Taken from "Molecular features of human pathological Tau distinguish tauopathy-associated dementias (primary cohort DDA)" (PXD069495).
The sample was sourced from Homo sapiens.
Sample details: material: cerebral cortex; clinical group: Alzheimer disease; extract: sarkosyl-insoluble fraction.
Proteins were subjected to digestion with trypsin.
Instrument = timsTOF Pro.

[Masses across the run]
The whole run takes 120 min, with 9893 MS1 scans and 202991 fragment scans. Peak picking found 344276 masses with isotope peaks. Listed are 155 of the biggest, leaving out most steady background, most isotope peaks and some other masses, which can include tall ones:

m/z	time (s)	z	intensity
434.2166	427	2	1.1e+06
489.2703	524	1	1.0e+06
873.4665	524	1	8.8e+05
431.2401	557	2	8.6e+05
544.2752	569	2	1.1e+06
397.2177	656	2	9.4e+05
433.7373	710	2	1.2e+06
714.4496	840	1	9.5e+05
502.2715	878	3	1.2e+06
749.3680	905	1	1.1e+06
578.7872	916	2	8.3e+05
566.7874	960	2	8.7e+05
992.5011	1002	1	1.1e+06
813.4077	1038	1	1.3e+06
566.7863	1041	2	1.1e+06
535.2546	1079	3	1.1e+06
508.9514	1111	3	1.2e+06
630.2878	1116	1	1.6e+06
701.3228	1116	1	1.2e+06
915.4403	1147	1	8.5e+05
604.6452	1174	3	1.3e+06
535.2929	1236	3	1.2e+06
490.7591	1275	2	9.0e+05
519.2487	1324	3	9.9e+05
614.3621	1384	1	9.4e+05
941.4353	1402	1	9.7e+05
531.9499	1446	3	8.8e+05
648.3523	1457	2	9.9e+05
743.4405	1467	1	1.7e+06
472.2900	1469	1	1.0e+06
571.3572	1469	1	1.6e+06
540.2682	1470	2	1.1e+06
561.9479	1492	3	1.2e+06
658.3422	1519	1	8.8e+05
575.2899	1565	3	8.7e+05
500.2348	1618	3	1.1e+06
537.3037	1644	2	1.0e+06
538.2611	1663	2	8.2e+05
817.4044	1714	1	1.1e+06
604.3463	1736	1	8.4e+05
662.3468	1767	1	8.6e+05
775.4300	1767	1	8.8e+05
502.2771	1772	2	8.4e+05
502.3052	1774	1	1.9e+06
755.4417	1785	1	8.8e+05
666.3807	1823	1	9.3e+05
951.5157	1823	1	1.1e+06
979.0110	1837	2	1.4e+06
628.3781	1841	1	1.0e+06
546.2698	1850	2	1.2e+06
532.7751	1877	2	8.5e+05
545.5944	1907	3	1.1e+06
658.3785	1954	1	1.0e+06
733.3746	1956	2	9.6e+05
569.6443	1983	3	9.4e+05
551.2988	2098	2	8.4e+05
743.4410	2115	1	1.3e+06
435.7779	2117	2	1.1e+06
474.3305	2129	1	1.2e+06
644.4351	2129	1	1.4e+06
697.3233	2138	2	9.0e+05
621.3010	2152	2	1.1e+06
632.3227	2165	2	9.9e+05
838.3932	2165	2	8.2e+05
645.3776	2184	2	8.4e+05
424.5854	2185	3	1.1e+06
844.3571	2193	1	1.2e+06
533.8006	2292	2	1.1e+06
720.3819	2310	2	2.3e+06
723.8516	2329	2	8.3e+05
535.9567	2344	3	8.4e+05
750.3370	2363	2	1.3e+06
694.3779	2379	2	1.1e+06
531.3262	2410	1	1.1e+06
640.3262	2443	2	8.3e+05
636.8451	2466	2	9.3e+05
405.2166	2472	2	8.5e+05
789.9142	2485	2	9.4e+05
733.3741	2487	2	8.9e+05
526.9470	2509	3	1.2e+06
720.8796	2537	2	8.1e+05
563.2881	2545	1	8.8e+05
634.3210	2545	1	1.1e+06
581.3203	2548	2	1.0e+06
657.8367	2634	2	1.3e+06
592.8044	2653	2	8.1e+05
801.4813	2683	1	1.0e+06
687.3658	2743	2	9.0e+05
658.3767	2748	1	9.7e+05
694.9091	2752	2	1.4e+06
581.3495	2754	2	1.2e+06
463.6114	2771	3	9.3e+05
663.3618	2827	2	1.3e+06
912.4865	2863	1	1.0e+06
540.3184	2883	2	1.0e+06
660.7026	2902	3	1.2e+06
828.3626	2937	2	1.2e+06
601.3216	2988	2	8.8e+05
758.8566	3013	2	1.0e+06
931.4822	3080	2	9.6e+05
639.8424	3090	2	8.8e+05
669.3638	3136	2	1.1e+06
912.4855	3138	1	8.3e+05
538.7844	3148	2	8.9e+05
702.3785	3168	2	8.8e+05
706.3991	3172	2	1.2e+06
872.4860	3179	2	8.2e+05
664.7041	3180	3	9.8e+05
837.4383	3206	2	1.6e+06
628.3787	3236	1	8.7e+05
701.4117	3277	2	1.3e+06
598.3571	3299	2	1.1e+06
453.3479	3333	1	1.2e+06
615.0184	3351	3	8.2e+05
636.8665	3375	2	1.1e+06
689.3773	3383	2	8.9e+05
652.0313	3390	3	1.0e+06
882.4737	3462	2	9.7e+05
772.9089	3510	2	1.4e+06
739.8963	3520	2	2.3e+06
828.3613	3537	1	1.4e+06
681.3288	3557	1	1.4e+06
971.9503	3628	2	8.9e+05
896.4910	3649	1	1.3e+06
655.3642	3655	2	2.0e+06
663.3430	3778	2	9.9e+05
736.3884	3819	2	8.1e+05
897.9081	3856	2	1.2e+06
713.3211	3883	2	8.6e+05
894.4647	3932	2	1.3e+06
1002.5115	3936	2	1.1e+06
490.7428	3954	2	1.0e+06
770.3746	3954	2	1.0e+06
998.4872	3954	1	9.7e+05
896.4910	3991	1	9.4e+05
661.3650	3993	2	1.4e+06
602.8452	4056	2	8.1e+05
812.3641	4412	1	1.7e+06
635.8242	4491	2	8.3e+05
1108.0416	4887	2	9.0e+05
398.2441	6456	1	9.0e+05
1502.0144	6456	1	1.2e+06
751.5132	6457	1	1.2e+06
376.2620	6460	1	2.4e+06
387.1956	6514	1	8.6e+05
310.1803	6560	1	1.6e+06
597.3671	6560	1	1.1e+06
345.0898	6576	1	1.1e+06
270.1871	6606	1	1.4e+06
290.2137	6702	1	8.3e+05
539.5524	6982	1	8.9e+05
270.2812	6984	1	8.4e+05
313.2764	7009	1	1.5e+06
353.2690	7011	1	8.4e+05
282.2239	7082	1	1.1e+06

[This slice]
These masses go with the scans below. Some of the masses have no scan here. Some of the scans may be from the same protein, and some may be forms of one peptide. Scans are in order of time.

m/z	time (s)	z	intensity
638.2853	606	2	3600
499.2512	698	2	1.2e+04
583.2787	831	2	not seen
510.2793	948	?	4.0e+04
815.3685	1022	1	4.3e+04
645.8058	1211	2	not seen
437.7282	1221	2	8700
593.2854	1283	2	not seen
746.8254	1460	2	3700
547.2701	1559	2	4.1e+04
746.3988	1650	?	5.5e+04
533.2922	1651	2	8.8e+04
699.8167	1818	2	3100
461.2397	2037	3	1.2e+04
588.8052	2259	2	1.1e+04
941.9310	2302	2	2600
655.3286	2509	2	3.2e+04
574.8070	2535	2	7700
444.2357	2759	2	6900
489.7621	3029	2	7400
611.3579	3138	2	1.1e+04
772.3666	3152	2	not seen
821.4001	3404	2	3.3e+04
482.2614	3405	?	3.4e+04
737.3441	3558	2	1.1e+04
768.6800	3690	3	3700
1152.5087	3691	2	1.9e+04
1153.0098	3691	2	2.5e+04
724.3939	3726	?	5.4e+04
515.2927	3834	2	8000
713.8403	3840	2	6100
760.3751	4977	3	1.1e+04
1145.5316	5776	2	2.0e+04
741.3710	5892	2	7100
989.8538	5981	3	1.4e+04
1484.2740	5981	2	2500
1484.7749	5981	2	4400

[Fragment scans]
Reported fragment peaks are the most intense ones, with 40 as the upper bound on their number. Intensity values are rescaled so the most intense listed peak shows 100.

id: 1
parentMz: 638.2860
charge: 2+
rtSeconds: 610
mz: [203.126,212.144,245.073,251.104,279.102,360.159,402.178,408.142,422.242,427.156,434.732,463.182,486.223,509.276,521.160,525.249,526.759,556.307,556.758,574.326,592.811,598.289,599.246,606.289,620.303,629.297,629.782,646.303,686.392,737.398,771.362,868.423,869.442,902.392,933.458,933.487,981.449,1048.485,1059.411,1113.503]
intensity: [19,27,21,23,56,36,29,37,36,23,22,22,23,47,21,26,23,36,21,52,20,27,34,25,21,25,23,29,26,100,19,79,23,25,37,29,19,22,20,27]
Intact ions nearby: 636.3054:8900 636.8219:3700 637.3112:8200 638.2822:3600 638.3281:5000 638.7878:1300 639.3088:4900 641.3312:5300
Hits:
  YDEMVESM(ox)KK - 0.99
Annotation:
| m/z | ion |
|---|---|
| 251.104 | a2 |
| 279.102 | b2 |
| 360.159 | int EMV |
| 408.142 | b3 |
| 422.242 | y3 |
| 509.276 | y4 |
| 521.160 | b4-H2O |
| 556.758 | y9++ |
| 574.326 | y5-CH4SO |
| 606.289 | precursor-CH4SO++ |
| 620.303 | y5-H2O |
| 629.782 | precursor-NH3++ |
| 737.398 | y6 |
| 868.423 | y7 |

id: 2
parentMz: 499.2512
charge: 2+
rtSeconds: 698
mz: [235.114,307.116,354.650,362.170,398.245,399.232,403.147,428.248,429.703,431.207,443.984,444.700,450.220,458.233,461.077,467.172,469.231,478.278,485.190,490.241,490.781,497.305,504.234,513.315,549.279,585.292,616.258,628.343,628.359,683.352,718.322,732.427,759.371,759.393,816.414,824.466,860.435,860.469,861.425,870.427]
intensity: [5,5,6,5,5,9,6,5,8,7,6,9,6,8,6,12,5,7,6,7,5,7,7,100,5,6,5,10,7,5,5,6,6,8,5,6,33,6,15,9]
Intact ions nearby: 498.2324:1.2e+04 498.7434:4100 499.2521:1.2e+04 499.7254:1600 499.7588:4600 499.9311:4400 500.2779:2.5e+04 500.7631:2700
Hits:
  HTMDPQLR - 0.98
Annotation:
| m/z | ion |
|---|---|
| 399.232 | y3-NH3 |
| 467.172 | b4-H2O |
| 485.190 | b4 |
| 490.241 | precursor-H2O++ |
| 513.315 | y4 |
| 628.343 | y5 |
| 759.371 | y6 |
| 860.435 | y7 |

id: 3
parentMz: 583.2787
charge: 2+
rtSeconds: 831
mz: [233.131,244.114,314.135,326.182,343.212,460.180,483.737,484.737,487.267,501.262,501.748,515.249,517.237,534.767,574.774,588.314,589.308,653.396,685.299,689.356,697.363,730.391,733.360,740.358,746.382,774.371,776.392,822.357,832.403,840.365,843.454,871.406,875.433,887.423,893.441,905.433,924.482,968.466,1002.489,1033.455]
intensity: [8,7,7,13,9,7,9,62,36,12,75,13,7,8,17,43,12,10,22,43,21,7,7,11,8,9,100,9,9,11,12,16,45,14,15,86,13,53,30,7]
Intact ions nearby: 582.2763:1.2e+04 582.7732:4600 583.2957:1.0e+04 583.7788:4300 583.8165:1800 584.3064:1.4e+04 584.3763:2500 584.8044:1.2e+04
Hits:
  YPESTTGSPAR - 0.99
Annotation:
| m/z | ion |
|---|---|
| 233.131 | a2 |
| 314.135 | int PES |
| 326.182 | y3-NH3 |
| 343.212 | y3 |
| 487.267 | y5 |
| 501.748 | y10++ |
| 574.774 | precursor-NH3++ |
| 588.314 | y6 |
| 689.356 | y7 |
| 776.392 | y8 |
| 887.423 | y9-H2O |
| 905.433 | y9 |
| 1002.489 | y10 |

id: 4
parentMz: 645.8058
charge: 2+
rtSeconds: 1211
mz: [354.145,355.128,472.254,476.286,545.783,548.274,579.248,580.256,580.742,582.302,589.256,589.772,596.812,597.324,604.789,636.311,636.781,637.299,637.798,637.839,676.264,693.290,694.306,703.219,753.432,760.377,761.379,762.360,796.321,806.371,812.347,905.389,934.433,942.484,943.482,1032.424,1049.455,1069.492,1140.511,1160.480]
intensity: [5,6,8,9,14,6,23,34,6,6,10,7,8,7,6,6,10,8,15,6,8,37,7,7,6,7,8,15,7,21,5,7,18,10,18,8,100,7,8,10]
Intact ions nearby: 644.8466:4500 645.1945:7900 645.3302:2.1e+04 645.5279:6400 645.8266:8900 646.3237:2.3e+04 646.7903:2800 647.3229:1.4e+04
Hits:
  IQN(deam)GALNC(pam)EEK - 0.99
Annotation:
| m/z | ion |
|---|---|
| 579.248 | y4 |
| 580.256 | y10-H2O++ |
| 580.742 | y10-NH3++ |
| 589.256 | y10++ |
| 637.299 | precursor-NH3++ |
| 676.264 | y5-NH3 |
| 693.290 | y5 |
| 806.371 | y6 |
| 934.433 | y8 |
| 1032.424 | y9-NH3 |
| 1049.455 | y9 |
| 1160.480 | y10-NH3 |

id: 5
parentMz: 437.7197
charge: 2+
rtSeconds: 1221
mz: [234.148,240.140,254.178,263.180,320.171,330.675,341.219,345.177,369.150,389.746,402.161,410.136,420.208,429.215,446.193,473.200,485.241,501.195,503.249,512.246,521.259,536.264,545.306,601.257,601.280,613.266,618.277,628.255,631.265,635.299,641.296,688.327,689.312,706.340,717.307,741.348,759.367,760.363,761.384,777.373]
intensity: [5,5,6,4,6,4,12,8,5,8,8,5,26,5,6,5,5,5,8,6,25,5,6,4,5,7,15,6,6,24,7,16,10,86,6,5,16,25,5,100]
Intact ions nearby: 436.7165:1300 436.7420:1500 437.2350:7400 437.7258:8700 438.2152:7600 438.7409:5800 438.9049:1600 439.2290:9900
Hits:
  PAANTGESK - 0.99
Annotation:
| m/z | ion |
|---|---|
| 234.148 | y2 |
| 345.177 | y3-H2O |
| 402.161 | int NTGE |
| 420.208 | y4 |
| 503.249 | y5-H2O |
| 512.246 | b6 |
| 521.259 | y5 |
| 618.277 | y6-NH3 |
| 635.299 | y6 |
| 641.296 | b7 |
| 688.327 | y7-H2O |
| 689.312 | y7-NH3 |
| 706.340 | y7 |
| 759.367 | y8-H2O |
| 777.373 | y8 |

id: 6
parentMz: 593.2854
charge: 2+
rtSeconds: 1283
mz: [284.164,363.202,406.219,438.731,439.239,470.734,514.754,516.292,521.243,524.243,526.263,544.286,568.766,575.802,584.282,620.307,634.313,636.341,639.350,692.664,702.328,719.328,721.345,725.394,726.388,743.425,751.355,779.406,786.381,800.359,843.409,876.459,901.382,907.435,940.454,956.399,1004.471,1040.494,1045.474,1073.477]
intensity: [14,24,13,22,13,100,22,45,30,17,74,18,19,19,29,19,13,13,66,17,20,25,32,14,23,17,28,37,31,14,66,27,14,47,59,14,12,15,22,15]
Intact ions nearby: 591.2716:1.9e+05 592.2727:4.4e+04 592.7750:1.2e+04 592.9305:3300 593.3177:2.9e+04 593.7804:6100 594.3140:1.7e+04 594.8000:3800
Hits:
  TGSPGM(ox)IYSTR - 0.99
Annotation:
| m/z | ion |
|---|---|
| 363.202 | y3 |
| 470.734 | y8++ |
| 526.263 | y4 |
| 584.282 | precursor-H2O++ |
| 639.350 | y5 |
| 779.406 | y7-CH4SO |
| 786.381 | y6 |
| 843.409 | y7 |
| 876.459 | y8-CH4SO |
| 940.454 | y8 |

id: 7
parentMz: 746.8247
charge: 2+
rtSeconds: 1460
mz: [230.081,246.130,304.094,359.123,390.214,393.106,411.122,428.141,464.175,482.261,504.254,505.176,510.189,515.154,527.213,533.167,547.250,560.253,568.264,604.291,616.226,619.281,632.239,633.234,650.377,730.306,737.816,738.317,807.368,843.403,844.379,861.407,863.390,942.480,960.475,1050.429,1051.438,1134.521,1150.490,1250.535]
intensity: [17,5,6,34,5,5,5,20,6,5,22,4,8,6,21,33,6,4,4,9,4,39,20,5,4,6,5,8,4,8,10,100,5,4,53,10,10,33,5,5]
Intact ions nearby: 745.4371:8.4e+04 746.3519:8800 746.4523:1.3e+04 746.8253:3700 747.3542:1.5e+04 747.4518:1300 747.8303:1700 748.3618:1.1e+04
Hits:
  NDEC(pam)VLEDNSQR - 0.99
Annotation:
| m/z | ion |
|---|---|
| 230.081 | b2 |
| 359.123 | b3 |
| 390.214 | y3 |
| 504.254 | y4 |
| 505.176 | a4 |
| 515.154 | b4-H2O |
| 533.167 | b4 |
| 619.281 | y5 |
| 632.239 | b5 |
| 730.306 | y6-H2O |
| 737.816 | precursor-H2O++ |
| 738.317 | precursor-NH3++ |
| 843.403 | y7-H2O |
| 844.379 | y7-NH3 |
| 861.407 | y7 |
| 942.480 | y8-H2O |
| 960.475 | y8 |
| 1134.521 | y9 |

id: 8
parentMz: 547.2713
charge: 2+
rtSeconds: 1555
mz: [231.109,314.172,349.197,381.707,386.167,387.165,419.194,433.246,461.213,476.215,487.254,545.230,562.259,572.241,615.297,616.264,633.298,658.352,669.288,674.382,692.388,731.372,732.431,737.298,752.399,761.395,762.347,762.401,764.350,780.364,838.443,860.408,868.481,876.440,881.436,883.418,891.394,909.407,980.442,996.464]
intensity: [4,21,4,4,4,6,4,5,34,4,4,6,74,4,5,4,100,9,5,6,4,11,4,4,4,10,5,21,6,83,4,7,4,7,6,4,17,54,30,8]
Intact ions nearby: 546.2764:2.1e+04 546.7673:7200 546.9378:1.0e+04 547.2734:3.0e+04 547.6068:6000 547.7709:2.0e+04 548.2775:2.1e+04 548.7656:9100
Hits:
  LAEFATGNDR - 0.99
Annotation:
| m/z | ion |
|---|---|
| 314.172 | b3 |
| 387.165 | y3-NH3 |
| 419.194 | int AEFA |
| 461.213 | y4 |
| 545.230 | y5-NH3 |
| 562.259 | y5 |
| 616.264 | y6-NH3 |
| 633.298 | y6 |
| 762.347 | y7-H2O |
| 780.364 | y7 |
| 891.394 | y8-H2O |
| 909.407 | y8 |
| 980.442 | y9 |

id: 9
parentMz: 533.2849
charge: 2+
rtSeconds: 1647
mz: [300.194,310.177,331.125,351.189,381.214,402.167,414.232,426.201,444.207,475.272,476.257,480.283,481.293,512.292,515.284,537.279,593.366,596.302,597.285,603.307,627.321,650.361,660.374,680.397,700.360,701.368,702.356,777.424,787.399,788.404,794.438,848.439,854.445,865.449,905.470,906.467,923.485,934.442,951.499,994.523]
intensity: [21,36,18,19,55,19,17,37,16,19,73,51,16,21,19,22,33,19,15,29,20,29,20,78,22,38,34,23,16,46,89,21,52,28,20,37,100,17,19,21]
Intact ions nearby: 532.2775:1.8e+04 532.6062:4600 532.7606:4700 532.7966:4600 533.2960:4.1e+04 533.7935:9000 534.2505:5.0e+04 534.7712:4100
Hits:
  AAENSLVAYK - 0.99
Annotation:
| m/z | ion |
|---|---|
| 300.194 | int SLV |
| 310.177 | y2 |
| 331.125 | int ENS |
| 381.214 | y3 |
| 444.207 | int ENSL |
| 480.283 | y4 |
| 593.366 | y5 |
| 680.397 | y6 |
| 794.438 | y7 |
| 905.470 | y8-H2O |
| 906.467 | y8-NH3 |
| 923.485 | y8 |
| 994.523 | y9 |

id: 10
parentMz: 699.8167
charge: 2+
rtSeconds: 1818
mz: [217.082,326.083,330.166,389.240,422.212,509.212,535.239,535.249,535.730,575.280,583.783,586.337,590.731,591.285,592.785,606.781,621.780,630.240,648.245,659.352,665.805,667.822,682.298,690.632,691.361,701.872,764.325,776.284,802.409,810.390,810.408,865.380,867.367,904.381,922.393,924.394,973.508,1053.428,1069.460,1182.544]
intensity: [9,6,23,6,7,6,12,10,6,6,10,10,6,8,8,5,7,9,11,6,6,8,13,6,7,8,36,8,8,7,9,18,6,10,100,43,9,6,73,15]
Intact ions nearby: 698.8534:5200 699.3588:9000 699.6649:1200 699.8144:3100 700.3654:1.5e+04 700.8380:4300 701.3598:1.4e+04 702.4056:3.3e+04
Hits:
  SEIFGTC(pam)GEEQK - 0.90
Annotation:
| m/z | ion |
|---|---|
| 217.082 | b2 |
| 330.166 | b3 |
| 535.239 | y9++ |
| 764.325 | y6 |
| 865.380 | y7 |
| 904.381 | y8-H2O |
| 922.393 | y8 |
| 1069.460 | y9 |
| 1182.544 | y10 |

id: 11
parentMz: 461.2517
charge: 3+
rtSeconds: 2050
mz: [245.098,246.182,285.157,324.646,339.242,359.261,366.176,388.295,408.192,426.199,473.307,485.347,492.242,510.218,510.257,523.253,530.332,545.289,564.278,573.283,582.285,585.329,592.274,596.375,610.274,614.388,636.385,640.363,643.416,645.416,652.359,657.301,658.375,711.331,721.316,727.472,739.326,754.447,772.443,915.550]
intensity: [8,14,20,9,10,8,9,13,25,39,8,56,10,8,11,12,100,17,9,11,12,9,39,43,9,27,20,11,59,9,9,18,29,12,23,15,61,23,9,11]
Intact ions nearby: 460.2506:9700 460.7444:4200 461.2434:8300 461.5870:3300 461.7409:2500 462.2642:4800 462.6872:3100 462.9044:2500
Hits:
  (pyro)-EGKEPSEIGNLVK - 0.70
  none of these - 0.30
Annotation:
| m/z | ion |
|---|---|
| 246.182 | y2 |
| 285.157 | int IGN |
| 359.261 | y3 |
| 408.192 | b4-H2O |
| 426.199 | b4 |
| 473.307 | y4 |
| 523.253 | b5 |
| 530.332 | y5 |
| 582.285 | a6 |
| 592.274 | b6-H2O |
| 610.274 | b6 |
| 643.416 | y6 |
| 711.331 | a7 |
| 721.316 | b7-H2O |
| 739.326 | b7 |
| 754.447 | y7-H2O |
| 772.443 | y7 |

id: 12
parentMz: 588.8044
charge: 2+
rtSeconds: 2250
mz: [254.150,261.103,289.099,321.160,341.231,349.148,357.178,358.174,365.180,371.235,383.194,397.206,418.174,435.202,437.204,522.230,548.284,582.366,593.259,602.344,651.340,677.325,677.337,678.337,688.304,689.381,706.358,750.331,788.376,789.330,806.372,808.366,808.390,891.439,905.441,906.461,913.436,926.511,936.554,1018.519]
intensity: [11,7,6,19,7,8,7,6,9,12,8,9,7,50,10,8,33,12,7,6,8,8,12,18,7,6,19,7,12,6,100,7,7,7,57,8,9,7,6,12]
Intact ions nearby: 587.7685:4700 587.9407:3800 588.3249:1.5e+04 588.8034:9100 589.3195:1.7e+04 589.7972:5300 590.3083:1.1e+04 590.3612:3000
Hits:
  GTLVEEINC(pam)K - 0.99
Annotation:
| m/z | ion |
|---|---|
| 254.150 | b3-H2O |
| 261.103 | int NC(pam)-CO |
| 289.099 | int NC(pam) |
| 321.160 | y2 |
| 357.178 | int EIN |
| 371.235 | b4 |
| 418.174 | y3-NH3 |
| 435.202 | y3 |
| 548.284 | y4 |
| 677.325 | y5 |
| 788.376 | y6-H2O |
| 789.330 | y6-NH3 |
| 806.372 | y6 |
| 905.441 | y7 |
| 1018.519 | y8 |

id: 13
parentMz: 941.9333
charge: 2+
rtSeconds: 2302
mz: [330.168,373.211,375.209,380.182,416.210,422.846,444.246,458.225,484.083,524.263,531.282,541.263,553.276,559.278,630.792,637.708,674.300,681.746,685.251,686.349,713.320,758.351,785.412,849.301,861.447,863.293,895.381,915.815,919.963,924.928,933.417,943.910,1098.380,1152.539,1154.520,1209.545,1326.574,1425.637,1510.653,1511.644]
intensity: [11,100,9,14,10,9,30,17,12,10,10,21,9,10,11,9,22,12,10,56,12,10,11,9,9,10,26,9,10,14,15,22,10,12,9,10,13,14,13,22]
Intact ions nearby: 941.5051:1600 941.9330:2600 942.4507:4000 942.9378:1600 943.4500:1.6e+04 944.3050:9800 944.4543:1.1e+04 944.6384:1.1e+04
Hits:
  GALDTTDGYM(ox)GVNQAPEK - 0.90
Annotation:
| m/z | ion |
|---|---|
| 330.168 | int LDT |
| 373.211 | y3 |
| 444.246 | y4 |
| 458.225 | b5 |
| 531.282 | a6 |
| 541.263 | b6-H2O |
| 559.278 | b6 |
| 674.300 | b7 |
| 686.349 | y6 |
| 713.320 | y13++ |
| 785.412 | y7 |
| 933.417 | precursor-NH3++ |
| 1152.539 | y10 |
| 1425.637 | y13 |
| 1510.653 | b15 |
| 1511.644 | b15 iso1 |

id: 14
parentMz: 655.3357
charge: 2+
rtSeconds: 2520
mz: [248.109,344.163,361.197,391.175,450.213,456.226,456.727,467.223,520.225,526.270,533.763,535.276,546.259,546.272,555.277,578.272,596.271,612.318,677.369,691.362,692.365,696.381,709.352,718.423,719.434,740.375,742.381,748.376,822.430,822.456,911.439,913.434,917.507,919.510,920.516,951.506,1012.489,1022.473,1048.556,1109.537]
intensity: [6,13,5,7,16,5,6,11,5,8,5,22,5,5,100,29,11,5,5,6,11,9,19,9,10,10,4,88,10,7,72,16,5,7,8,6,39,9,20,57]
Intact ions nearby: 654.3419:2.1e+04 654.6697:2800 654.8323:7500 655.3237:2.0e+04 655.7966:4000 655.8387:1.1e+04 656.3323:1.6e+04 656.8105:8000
Hits:
  SIPTYGLQC(pam)TR - 0.99
Annotation:
| m/z | ion |
|---|---|
| 450.213 | y3 |
| 456.226 | y7++ |
| 546.272 | y9-H2O++ |
| 555.277 | y9++ |
| 578.272 | y4 |
| 691.362 | y5 |
| 748.376 | y6 |
| 911.439 | y7 |
| 1012.489 | y8 |
| 1109.537 | y9 |

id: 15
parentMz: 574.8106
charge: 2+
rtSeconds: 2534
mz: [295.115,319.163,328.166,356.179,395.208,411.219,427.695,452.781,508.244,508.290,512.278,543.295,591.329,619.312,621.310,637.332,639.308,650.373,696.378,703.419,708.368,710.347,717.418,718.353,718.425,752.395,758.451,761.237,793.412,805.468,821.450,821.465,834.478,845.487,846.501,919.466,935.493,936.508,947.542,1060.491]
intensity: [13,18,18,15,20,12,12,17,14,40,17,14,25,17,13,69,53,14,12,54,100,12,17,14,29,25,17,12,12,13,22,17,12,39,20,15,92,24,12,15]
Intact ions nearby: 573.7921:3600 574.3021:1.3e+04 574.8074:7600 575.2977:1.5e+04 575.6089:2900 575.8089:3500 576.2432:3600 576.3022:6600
Hits:
  VNNLAEIYGR - 0.99
Annotation:
| m/z | ion |
|---|---|
| 319.163 | y5++ |
| 328.166 | b3 |
| 395.208 | y3 |
| 508.290 | y4 |
| 512.278 | b5 |
| 619.312 | y5-H2O |
| 637.332 | y5 |
| 708.368 | y6 |
| 821.450 | y7 |
| 935.493 | y8 |

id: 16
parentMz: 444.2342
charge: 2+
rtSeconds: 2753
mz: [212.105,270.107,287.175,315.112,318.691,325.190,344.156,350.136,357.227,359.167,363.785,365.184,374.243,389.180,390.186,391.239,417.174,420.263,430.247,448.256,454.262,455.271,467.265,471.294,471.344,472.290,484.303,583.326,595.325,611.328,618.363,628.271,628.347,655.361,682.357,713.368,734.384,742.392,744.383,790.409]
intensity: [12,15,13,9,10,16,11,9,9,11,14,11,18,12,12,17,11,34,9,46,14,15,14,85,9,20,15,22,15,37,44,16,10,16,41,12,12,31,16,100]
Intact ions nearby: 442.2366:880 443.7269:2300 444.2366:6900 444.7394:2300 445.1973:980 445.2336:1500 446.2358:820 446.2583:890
Hits:
  PGDFPNLK - 0.98
Annotation:
| m/z | ion |
|---|---|
| 270.107 | b3 |
| 374.243 | y3 |
| 389.180 | a4 |
| 417.174 | b4 |
| 454.262 | y4-NH3 |
| 471.294 | y4 |
| 618.363 | y5 |
| 628.271 | b6 |
| 790.409 | y7 |

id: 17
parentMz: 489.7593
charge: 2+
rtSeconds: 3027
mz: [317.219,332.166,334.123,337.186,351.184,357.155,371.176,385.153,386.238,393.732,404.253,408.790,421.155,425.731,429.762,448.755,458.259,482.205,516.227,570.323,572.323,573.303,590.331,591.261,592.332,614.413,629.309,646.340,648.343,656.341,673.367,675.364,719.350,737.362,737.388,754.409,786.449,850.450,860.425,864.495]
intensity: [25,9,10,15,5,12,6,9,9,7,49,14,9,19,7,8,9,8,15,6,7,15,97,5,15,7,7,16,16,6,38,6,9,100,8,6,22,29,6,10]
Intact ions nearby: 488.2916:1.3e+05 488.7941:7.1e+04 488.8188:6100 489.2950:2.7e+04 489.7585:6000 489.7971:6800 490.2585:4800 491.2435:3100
Hits:
  GALM(ox)WSLGK - 0.99
Annotation:
| m/z | ion |
|---|---|
| 317.219 | y3 |
| 332.166 | int ALM(ox) |
| 334.123 | int M(ox)W |
| 371.176 | b4-H2O |
| 386.238 | y4-H2O |
| 393.732 | y7-CH4SO++ |
| 404.253 | y4 |
| 421.155 | int M(ox)WS |
| 425.731 | y7++ |
| 572.323 | y5-H2O |
| 573.303 | y5-NH3 |
| 590.331 | y5 |
| 673.367 | y6-CH4SO |
| 719.350 | y6-H2O |
| 737.362 | y6 |
| 786.449 | y7-CH4SO |
| 850.450 | y7 |

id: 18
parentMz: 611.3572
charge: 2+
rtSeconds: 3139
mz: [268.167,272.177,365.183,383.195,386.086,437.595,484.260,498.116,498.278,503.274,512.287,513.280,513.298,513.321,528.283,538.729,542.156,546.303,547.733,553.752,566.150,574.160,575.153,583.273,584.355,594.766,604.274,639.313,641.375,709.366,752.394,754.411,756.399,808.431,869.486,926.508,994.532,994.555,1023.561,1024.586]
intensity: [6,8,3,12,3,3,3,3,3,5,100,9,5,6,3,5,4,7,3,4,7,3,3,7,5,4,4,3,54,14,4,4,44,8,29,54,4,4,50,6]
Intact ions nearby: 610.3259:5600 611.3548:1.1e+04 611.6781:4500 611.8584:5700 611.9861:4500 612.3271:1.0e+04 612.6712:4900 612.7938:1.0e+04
Hits:
  VVPGLDGAQIPR - 0.99
Annotation:
| m/z | ion |
|---|---|
| 268.167 | int PGL |
| 272.177 | y2 |
| 383.195 | int PGLD |
| 503.274 | y10-H2O++ |
| 512.287 | y10++ |
| 513.321 | y4 |
| 584.355 | y5 |
| 641.375 | y6 |
| 756.399 | y7 |
| 869.486 | y8 |
| 926.508 | y9 |
| 1023.561 | y10 |

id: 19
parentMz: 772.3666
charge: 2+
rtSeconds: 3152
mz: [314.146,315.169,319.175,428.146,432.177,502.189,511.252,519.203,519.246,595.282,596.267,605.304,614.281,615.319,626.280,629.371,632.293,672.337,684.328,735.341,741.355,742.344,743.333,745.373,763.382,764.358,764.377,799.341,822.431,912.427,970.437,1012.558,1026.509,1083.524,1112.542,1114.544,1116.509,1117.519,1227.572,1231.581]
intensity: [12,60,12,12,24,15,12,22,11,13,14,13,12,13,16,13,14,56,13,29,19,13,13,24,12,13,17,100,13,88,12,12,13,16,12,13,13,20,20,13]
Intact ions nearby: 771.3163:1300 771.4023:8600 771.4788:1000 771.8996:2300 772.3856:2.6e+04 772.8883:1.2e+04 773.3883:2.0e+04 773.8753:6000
Hits:
  TSQDSLLGM(ox)EFSGR - 0.99
Annotation:
| m/z | ion |
|---|---|
| 319.175 | y3 |
| 432.177 | b4 |
| 519.203 | b5 |
| 595.282 | y5 |
| 614.281 | y11++ |
| 632.293 | b6 |
| 735.341 | y7-CH4SO |
| 745.373 | b7 |
| 799.341 | y7 |
| 912.427 | y8 |
| 1112.542 | y10 |
| 1227.572 | y11 |

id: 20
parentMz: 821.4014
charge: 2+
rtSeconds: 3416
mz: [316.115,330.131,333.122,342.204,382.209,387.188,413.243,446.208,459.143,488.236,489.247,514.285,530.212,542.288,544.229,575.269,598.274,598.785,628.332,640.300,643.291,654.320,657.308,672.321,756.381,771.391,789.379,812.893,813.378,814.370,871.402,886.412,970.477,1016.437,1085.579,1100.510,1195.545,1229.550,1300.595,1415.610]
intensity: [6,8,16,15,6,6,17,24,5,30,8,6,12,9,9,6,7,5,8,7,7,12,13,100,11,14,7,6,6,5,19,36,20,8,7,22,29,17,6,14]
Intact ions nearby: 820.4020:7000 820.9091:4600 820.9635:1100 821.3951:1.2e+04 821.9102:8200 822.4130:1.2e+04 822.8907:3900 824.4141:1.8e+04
Hits:
  LLDAEDVDVPSPDEK - 0.99
Annotation:
| m/z | ion |
|---|---|
| 316.115 | int DAE |
| 330.131 | int DVD |
| 342.204 | b3 |
| 413.243 | b4 |
| 488.236 | y4 |
| 514.285 | a5 |
| 542.288 | b5 |
| 575.269 | y5 |
| 654.320 | y6-H2O |
| 657.308 | b6 |
| 672.321 | y6 |
| 756.381 | b7 |
| 771.391 | y7 |
| 812.893 | precursor-NH3++ |
| 871.402 | b8 |
| 886.412 | y8 |
| 970.477 | b9 |
| 1100.510 | y10 |
| 1229.550 | y11 |
| 1300.595 | y12 |
| 1415.610 | y13 |

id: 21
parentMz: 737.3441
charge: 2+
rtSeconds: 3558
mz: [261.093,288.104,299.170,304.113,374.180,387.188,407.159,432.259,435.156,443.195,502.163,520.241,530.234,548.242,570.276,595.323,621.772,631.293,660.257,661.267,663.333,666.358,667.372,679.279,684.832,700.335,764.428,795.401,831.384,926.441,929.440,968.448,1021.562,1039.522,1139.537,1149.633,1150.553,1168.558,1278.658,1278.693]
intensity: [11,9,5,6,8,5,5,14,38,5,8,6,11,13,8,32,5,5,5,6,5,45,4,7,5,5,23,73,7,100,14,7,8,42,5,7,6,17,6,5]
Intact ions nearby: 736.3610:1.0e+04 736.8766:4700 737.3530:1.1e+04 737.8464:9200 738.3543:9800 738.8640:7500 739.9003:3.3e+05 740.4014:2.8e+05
Hits:
  SSMEIMEAYSVAR - 0.99
Annotation:
| m/z | ion |
|---|---|
| 261.093 | int ME |
| 288.104 | b3-H2O |
| 407.159 | a4 |
| 432.259 | y4 |
| 435.156 | b4 |
| 520.241 | a5 |
| 530.234 | b5-H2O |
| 548.242 | b5 |
| 595.323 | y5 |
| 661.267 | b6-H2O |
| 666.358 | y6 |
| 679.279 | b6 |
| 795.401 | y7 |
| 926.441 | y8 |
| 1039.522 | y9 |
| 1150.553 | y10-H2O |
| 1168.558 | y10 |

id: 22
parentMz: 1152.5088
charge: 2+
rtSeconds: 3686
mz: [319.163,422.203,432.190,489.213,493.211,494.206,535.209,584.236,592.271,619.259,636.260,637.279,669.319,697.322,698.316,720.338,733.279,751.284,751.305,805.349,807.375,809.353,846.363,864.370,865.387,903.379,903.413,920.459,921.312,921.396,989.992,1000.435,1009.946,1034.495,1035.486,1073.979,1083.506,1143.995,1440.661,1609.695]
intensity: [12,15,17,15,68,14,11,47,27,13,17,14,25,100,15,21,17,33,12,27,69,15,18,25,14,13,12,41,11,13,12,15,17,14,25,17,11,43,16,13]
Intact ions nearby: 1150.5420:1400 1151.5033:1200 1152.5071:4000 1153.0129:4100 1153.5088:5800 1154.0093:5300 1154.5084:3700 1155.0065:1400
Hits:
  TGGAYGEDLGADYNLSQVC(pam)DGK - 0.99
Annotation:
| m/z | ion |
|---|---|
| 319.163 | y3 |
| 432.190 | b5-H2O |
| 489.213 | b6-H2O |
| 493.211 | y4 |
| 592.271 | y5 |
| 636.260 | b7 |
| 720.338 | y6 |
| 733.279 | b8-H2O |
| 751.284 | b8 |
| 807.375 | y7 |
| 846.363 | b9-H2O |
| 864.370 | b9 |
| 903.379 | b10-H2O |
| 903.413 | y8-NH3 |
| 920.459 | y8 |
| 921.396 | b10 |
| 1000.435 | y18-H2O++ |
| 1034.495 | y9 |
| 1143.995 | precursor-NH3++ |
| 1440.661 | y13 |

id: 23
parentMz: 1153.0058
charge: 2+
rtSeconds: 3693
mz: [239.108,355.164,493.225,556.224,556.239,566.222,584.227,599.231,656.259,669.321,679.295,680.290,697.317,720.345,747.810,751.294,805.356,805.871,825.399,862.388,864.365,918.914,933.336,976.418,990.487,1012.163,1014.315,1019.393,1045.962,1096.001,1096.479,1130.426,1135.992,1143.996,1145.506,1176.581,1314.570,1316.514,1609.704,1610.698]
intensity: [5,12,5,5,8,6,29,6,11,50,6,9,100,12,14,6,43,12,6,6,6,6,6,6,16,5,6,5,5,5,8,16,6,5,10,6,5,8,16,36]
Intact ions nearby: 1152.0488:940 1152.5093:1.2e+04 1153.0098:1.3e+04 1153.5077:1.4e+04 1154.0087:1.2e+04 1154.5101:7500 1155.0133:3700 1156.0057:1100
Hits: no reliable match

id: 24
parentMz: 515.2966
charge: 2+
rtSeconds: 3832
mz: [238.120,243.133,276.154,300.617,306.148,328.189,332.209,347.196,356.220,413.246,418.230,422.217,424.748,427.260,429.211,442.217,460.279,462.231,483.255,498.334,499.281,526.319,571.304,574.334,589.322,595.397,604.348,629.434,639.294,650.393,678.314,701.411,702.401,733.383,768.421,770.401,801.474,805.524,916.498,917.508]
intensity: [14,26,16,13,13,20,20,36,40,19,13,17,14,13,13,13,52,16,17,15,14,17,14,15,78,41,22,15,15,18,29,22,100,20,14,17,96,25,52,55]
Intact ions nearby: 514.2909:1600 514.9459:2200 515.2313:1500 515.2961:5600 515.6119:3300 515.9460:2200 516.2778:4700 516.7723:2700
Hits:
  LDVLELAEK - 0.99
Annotation:
| m/z | ion |
|---|---|
| 243.133 | int LE |
| 276.154 | y2 |
| 328.189 | b3 |
| 347.196 | y3 |
| 356.220 | int LEL |
| 427.260 | int LELA |
| 460.279 | y4 |
| 571.304 | y5-H2O |
| 589.322 | y5 |
| 702.401 | y6 |
| 801.474 | y7 |
| 916.498 | y8 |
| 917.508 | y8 iso1 |

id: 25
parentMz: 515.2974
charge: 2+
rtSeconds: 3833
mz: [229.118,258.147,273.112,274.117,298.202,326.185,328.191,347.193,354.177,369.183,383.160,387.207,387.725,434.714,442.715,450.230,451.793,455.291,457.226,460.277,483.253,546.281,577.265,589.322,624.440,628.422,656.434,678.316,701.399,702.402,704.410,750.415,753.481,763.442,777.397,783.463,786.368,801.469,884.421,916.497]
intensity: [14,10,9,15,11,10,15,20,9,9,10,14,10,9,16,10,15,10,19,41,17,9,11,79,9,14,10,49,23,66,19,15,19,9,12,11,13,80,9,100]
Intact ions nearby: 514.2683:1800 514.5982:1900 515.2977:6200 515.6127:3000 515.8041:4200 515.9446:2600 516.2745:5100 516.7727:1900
Same precursor as scan 24 and at about the same time. Recurring here: scan 24's b3, y3, y4, y5, y6, y7 and y8.
Hits:
  LDVLELAEK - 0.99
Annotation:
| m/z | ion |
|---|---|
| 229.118 | b2 |
| 258.147 | y2-H2O |
| 328.191 | b3 |
| 347.193 | y3 |
| 457.226 | int DVLE |
| 460.277 | y4 |
| 589.322 | y5 |
| 702.402 | y6 |
| 783.463 | y7-H2O |
| 801.469 | y7 |
| 916.497 | y8 |

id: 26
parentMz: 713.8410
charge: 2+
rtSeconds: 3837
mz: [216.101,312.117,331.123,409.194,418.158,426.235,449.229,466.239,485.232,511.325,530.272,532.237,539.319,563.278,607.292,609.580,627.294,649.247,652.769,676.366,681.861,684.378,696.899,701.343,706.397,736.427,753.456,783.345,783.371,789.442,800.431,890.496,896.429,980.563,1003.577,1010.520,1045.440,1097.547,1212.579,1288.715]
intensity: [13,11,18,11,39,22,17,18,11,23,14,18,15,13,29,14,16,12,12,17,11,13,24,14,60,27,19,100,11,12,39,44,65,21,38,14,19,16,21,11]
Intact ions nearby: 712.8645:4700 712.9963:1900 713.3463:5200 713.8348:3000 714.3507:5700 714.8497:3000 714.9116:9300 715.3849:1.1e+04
Hits:
  SQDSLLGMEFSGR - 0.99
Annotation:
| m/z | ion |
|---|---|
| 216.101 | b2 |
| 331.123 | b3 |
| 418.158 | b4 |
| 466.239 | y4 |
| 627.294 | b6-NH3 |
| 701.343 | b7 |
| 783.345 | y7 |
| 896.429 | y8 |

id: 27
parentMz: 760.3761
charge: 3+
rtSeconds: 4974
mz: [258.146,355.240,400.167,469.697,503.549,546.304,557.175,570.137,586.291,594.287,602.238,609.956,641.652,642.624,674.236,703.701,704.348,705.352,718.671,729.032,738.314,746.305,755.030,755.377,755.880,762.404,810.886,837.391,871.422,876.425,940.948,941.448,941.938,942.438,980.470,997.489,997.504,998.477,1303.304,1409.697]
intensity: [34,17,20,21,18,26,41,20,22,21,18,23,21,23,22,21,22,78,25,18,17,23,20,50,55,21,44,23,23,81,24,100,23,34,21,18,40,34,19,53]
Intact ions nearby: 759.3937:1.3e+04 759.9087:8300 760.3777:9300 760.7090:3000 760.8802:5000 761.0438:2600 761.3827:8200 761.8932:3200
Hits:
  DGLLENQTPEFFQDVC(pam)KPK - 0.90
Annotation:
| m/z | ion |
|---|---|
| 258.146 | a3 |
| 355.240 | y3-NH3 |
| 546.304 | y4 |
| 755.377 | y12++ |
| 755.880 | y12++ iso1 |
| 810.886 | y13-NH3++ |
| 871.422 | b8 |
| 876.425 | y14++ |
| 940.948 | y15++ |
| 997.489 | y16++ |

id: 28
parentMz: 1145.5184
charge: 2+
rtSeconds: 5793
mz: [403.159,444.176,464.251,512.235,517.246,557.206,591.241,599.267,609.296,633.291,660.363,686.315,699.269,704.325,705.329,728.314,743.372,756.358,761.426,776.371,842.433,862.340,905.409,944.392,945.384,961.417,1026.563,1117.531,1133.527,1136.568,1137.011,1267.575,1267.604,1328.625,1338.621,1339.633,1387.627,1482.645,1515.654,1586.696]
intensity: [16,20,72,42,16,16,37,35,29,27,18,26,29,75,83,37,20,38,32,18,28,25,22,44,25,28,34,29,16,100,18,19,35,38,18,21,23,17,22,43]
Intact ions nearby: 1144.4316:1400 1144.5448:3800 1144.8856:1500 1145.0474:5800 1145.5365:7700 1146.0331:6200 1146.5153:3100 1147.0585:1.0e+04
Hits:
  AAFDDAIAELDTLSEESYKDS - 0.90
Annotation:
| m/z | ion |
|---|---|
| 512.235 | y4 |
| 591.241 | b6 |
| 599.267 | y5 |
| 686.315 | b7-H2O |
| 704.325 | b7 |
| 728.314 | y6 |
| 944.392 | y8 |
| 1137.011 | precursor-NH3++ |
| 1328.625 | b13-H2O |
| 1515.654 | y13 |
| 1586.696 | y14 |

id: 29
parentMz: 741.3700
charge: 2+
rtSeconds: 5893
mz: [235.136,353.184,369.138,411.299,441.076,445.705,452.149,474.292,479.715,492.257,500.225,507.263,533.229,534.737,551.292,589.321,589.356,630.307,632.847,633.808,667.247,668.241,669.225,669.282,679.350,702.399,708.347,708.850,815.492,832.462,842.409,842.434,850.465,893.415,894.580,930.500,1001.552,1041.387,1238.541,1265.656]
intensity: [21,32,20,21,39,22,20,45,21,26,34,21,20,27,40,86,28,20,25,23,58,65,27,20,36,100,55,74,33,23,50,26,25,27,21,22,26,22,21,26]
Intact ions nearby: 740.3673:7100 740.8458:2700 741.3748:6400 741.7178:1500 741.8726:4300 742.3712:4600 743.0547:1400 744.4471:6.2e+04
Hits:
  LIC(triox)C(pam)DILDVLDK - 0.40
  none of these - 0.60
Annotation:
| m/z | ion |
|---|---|
| 441.076 | int C(triox)C(pam)D |
| 474.292 | y4 |
| 589.321 | y5 |
| 667.247 | b5 |
| 702.399 | y6 |
| 815.492 | y7 |
| 893.415 | b7 |
| 930.500 | y8 |
| 1238.541 | y10-NH3 |

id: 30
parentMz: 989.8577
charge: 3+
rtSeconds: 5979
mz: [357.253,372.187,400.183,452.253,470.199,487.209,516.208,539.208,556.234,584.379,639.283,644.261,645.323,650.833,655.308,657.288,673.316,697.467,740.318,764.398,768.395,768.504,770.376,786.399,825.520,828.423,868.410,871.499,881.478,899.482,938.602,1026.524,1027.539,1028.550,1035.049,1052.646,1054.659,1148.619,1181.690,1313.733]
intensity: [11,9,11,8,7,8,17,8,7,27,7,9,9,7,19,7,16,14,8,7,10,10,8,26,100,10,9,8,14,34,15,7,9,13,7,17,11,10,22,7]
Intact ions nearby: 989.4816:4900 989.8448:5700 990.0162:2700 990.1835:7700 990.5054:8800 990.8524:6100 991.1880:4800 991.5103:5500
Hits:
  NEGVSSVLLGASNADQLMENIGAIQVLPK - 0.99
Annotation:
| m/z | ion |
|---|---|
| 357.253 | y3 |
| 372.187 | a4 |
| 400.183 | b4 |
| 487.209 | b5 |
| 556.234 | b6-H2O |
| 584.379 | y5 |
| 645.323 | a7 |
| 655.308 | b7-H2O |
| 673.316 | b7 |
| 697.467 | y6 |
| 768.395 | b8-H2O |
| 768.504 | y7 |
| 786.399 | b8 |
| 825.520 | y8 |
| 881.478 | b9-H2O |
| 899.482 | b9 |
| 938.602 | y9 |
| 1026.524 | y20-NH3++ |
| 1027.539 | b11 |
| 1035.049 | y20++ |
| 1052.646 | y10 |
| 1181.690 | y11 |

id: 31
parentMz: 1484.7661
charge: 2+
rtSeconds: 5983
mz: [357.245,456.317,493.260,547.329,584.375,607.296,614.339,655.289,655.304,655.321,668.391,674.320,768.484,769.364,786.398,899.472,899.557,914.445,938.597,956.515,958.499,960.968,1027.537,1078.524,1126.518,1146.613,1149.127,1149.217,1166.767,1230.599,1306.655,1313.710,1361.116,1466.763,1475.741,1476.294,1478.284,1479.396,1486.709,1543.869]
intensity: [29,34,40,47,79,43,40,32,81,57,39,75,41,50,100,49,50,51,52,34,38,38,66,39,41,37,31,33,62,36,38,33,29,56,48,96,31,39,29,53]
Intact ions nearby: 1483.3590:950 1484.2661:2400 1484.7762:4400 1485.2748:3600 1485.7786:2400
Compared with scan 30, this peptide measures about 0.97 Da heavier. Shared peaks include that scan's b8, b9, b11, y3, y5 and y9.
Hits:
  NEGVSSVLLGASNADQLMEN(deam)IGAIQVLPK - 0.85
  none of these - 0.15
Annotation:
| m/z | ion |
|---|---|
| 357.245 | y3 |
| 456.317 | y4 |
| 584.375 | y5 |
| 655.304 | b7-H2O |
| 768.484 | y7 |
| 769.364 | b8-NH3 |
| 786.398 | b8 |
| 899.472 | b9 |
| 938.597 | y9 |
| 956.515 | b10 |
| 1027.537 | b11 |
| 1313.710 | y12 |
| 1475.741 | precursor-H2O++ |

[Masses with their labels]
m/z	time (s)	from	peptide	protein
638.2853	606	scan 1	YDEMVESM(ox)KK	YWHAE
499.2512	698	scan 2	HTMDPQLR	FASN
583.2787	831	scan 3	YPESTTGSPAR	KCNAB2
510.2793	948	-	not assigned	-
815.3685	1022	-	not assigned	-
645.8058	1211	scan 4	IQN(deam)GALNC(pam)EEK	MACF1
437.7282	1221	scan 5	PAANTGESK	YWHAE
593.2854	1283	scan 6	TGSPGM(ox)IYSTR	KCNAB2
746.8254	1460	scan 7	NDEC(pam)VLEDNSQR	MACF1
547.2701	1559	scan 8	LAEFATGNDR	YWHAE
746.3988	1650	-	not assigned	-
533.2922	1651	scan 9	AAENSLVAYK	YWHAE
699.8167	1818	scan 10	SEIFGTC(pam)GEEQK	MACF1
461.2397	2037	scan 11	(pyro)-EGKEPSEIGNLVK (uncertain)	MACF1, if the peptide is right
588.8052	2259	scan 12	GTLVEEINC(pam)K	MACF1
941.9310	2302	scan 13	GALDTTDGYM(ox)GVNQAPEK	MACF1
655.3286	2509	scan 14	SIPTYGLQC(pam)TR	FASN
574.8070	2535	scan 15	VNNLAEIYGR	EHD3
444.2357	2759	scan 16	PGDFPNLK	EHD3
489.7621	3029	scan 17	GALM(ox)WSLGK	EHD3 (or a close relative)
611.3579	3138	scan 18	VVPGLDGAQIPR	FASN
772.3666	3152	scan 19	TSQDSLLGM(ox)EFSGR	FASN
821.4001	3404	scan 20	LLDAEDVDVPSPDEK	MACF1
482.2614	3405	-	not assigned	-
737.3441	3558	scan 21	SSMEIMEAYSVAR	KCNAB2
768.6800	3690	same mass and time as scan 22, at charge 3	TGGAYGEDLGADYNLSQVC(pam)DGK	FASN
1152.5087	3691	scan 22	TGGAYGEDLGADYNLSQVC(pam)DGK	FASN
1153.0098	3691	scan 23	not assigned	-
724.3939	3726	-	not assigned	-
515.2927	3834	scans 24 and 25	LDVLELAEK	MACF1
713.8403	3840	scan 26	SQDSLLGMEFSGR	FASN
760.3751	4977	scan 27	DGLLENQTPEFFQDVC(pam)KPK	FASN
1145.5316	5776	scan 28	AAFDDAIAELDTLSEESYKDS	YWHAE
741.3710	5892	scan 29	LIC(triox)C(pam)DILDVLDK (only a guess)	YWHAE, if the peptide is right
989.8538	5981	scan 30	NEGVSSVLLGASNADQLMENIGAIQVLPK	KCNAB2
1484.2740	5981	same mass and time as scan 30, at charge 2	NEGVSSVLLGASNADQLMENIGAIQVLPK	KCNAB2
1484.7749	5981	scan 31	NEGVSSVLLGASNADQLMEN(deam)IGAIQVLPK	KCNAB2

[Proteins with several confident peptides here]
- Scans 1, 5, 8, 9 and 28: 5 peptides of 14-3-3 protein epsilon (YWHAE, P62258). These scans cover residues 20-29, 110-118, 132-141, 144-153 and 197-217 of its 255 residues. Scan 29 may belong here too.
- Scans 2, 14, 18, 19, 22, 26 and 27: 7 peptides of Fatty acid synthase (FASN, P49327). These scans cover residues 73-80, 1160-1171, 1593-1606, 1977-1995, 2265-2275 and 2450-2471 of its 2511 residues.
- Scans 3, 6, 21, 30 and 31: 4 peptides of Voltage-gated potassium channel subunit beta-2 (KCNAB2, Q13303). These scans cover residues 2-12, 18-28, 191-203 and 314-342 of its 367 residues.
- Scans 4, 7, 10, 12, 13, 20, 24 and 25: 7 peptides of Microtubule-actin cross-linking factor 1, isoforms 1/2/3/4/5 (MACF1, Q9UPN3). These scans cover residues 270-284, 436-446, 889-900, 3787-3804, 4380-4389, 5736-5747 and 6000-6008 of its 7388 residues. Scan 11 may belong here too.
- Scans 15, 16 and 17: 3 peptides of EH domain-containing protein 3 (EHD3, Q9NZN3). These scans cover residues 234-242, 332-341 and 350-357 of its 535 residues. 1 of the peptides could also come from a close relative.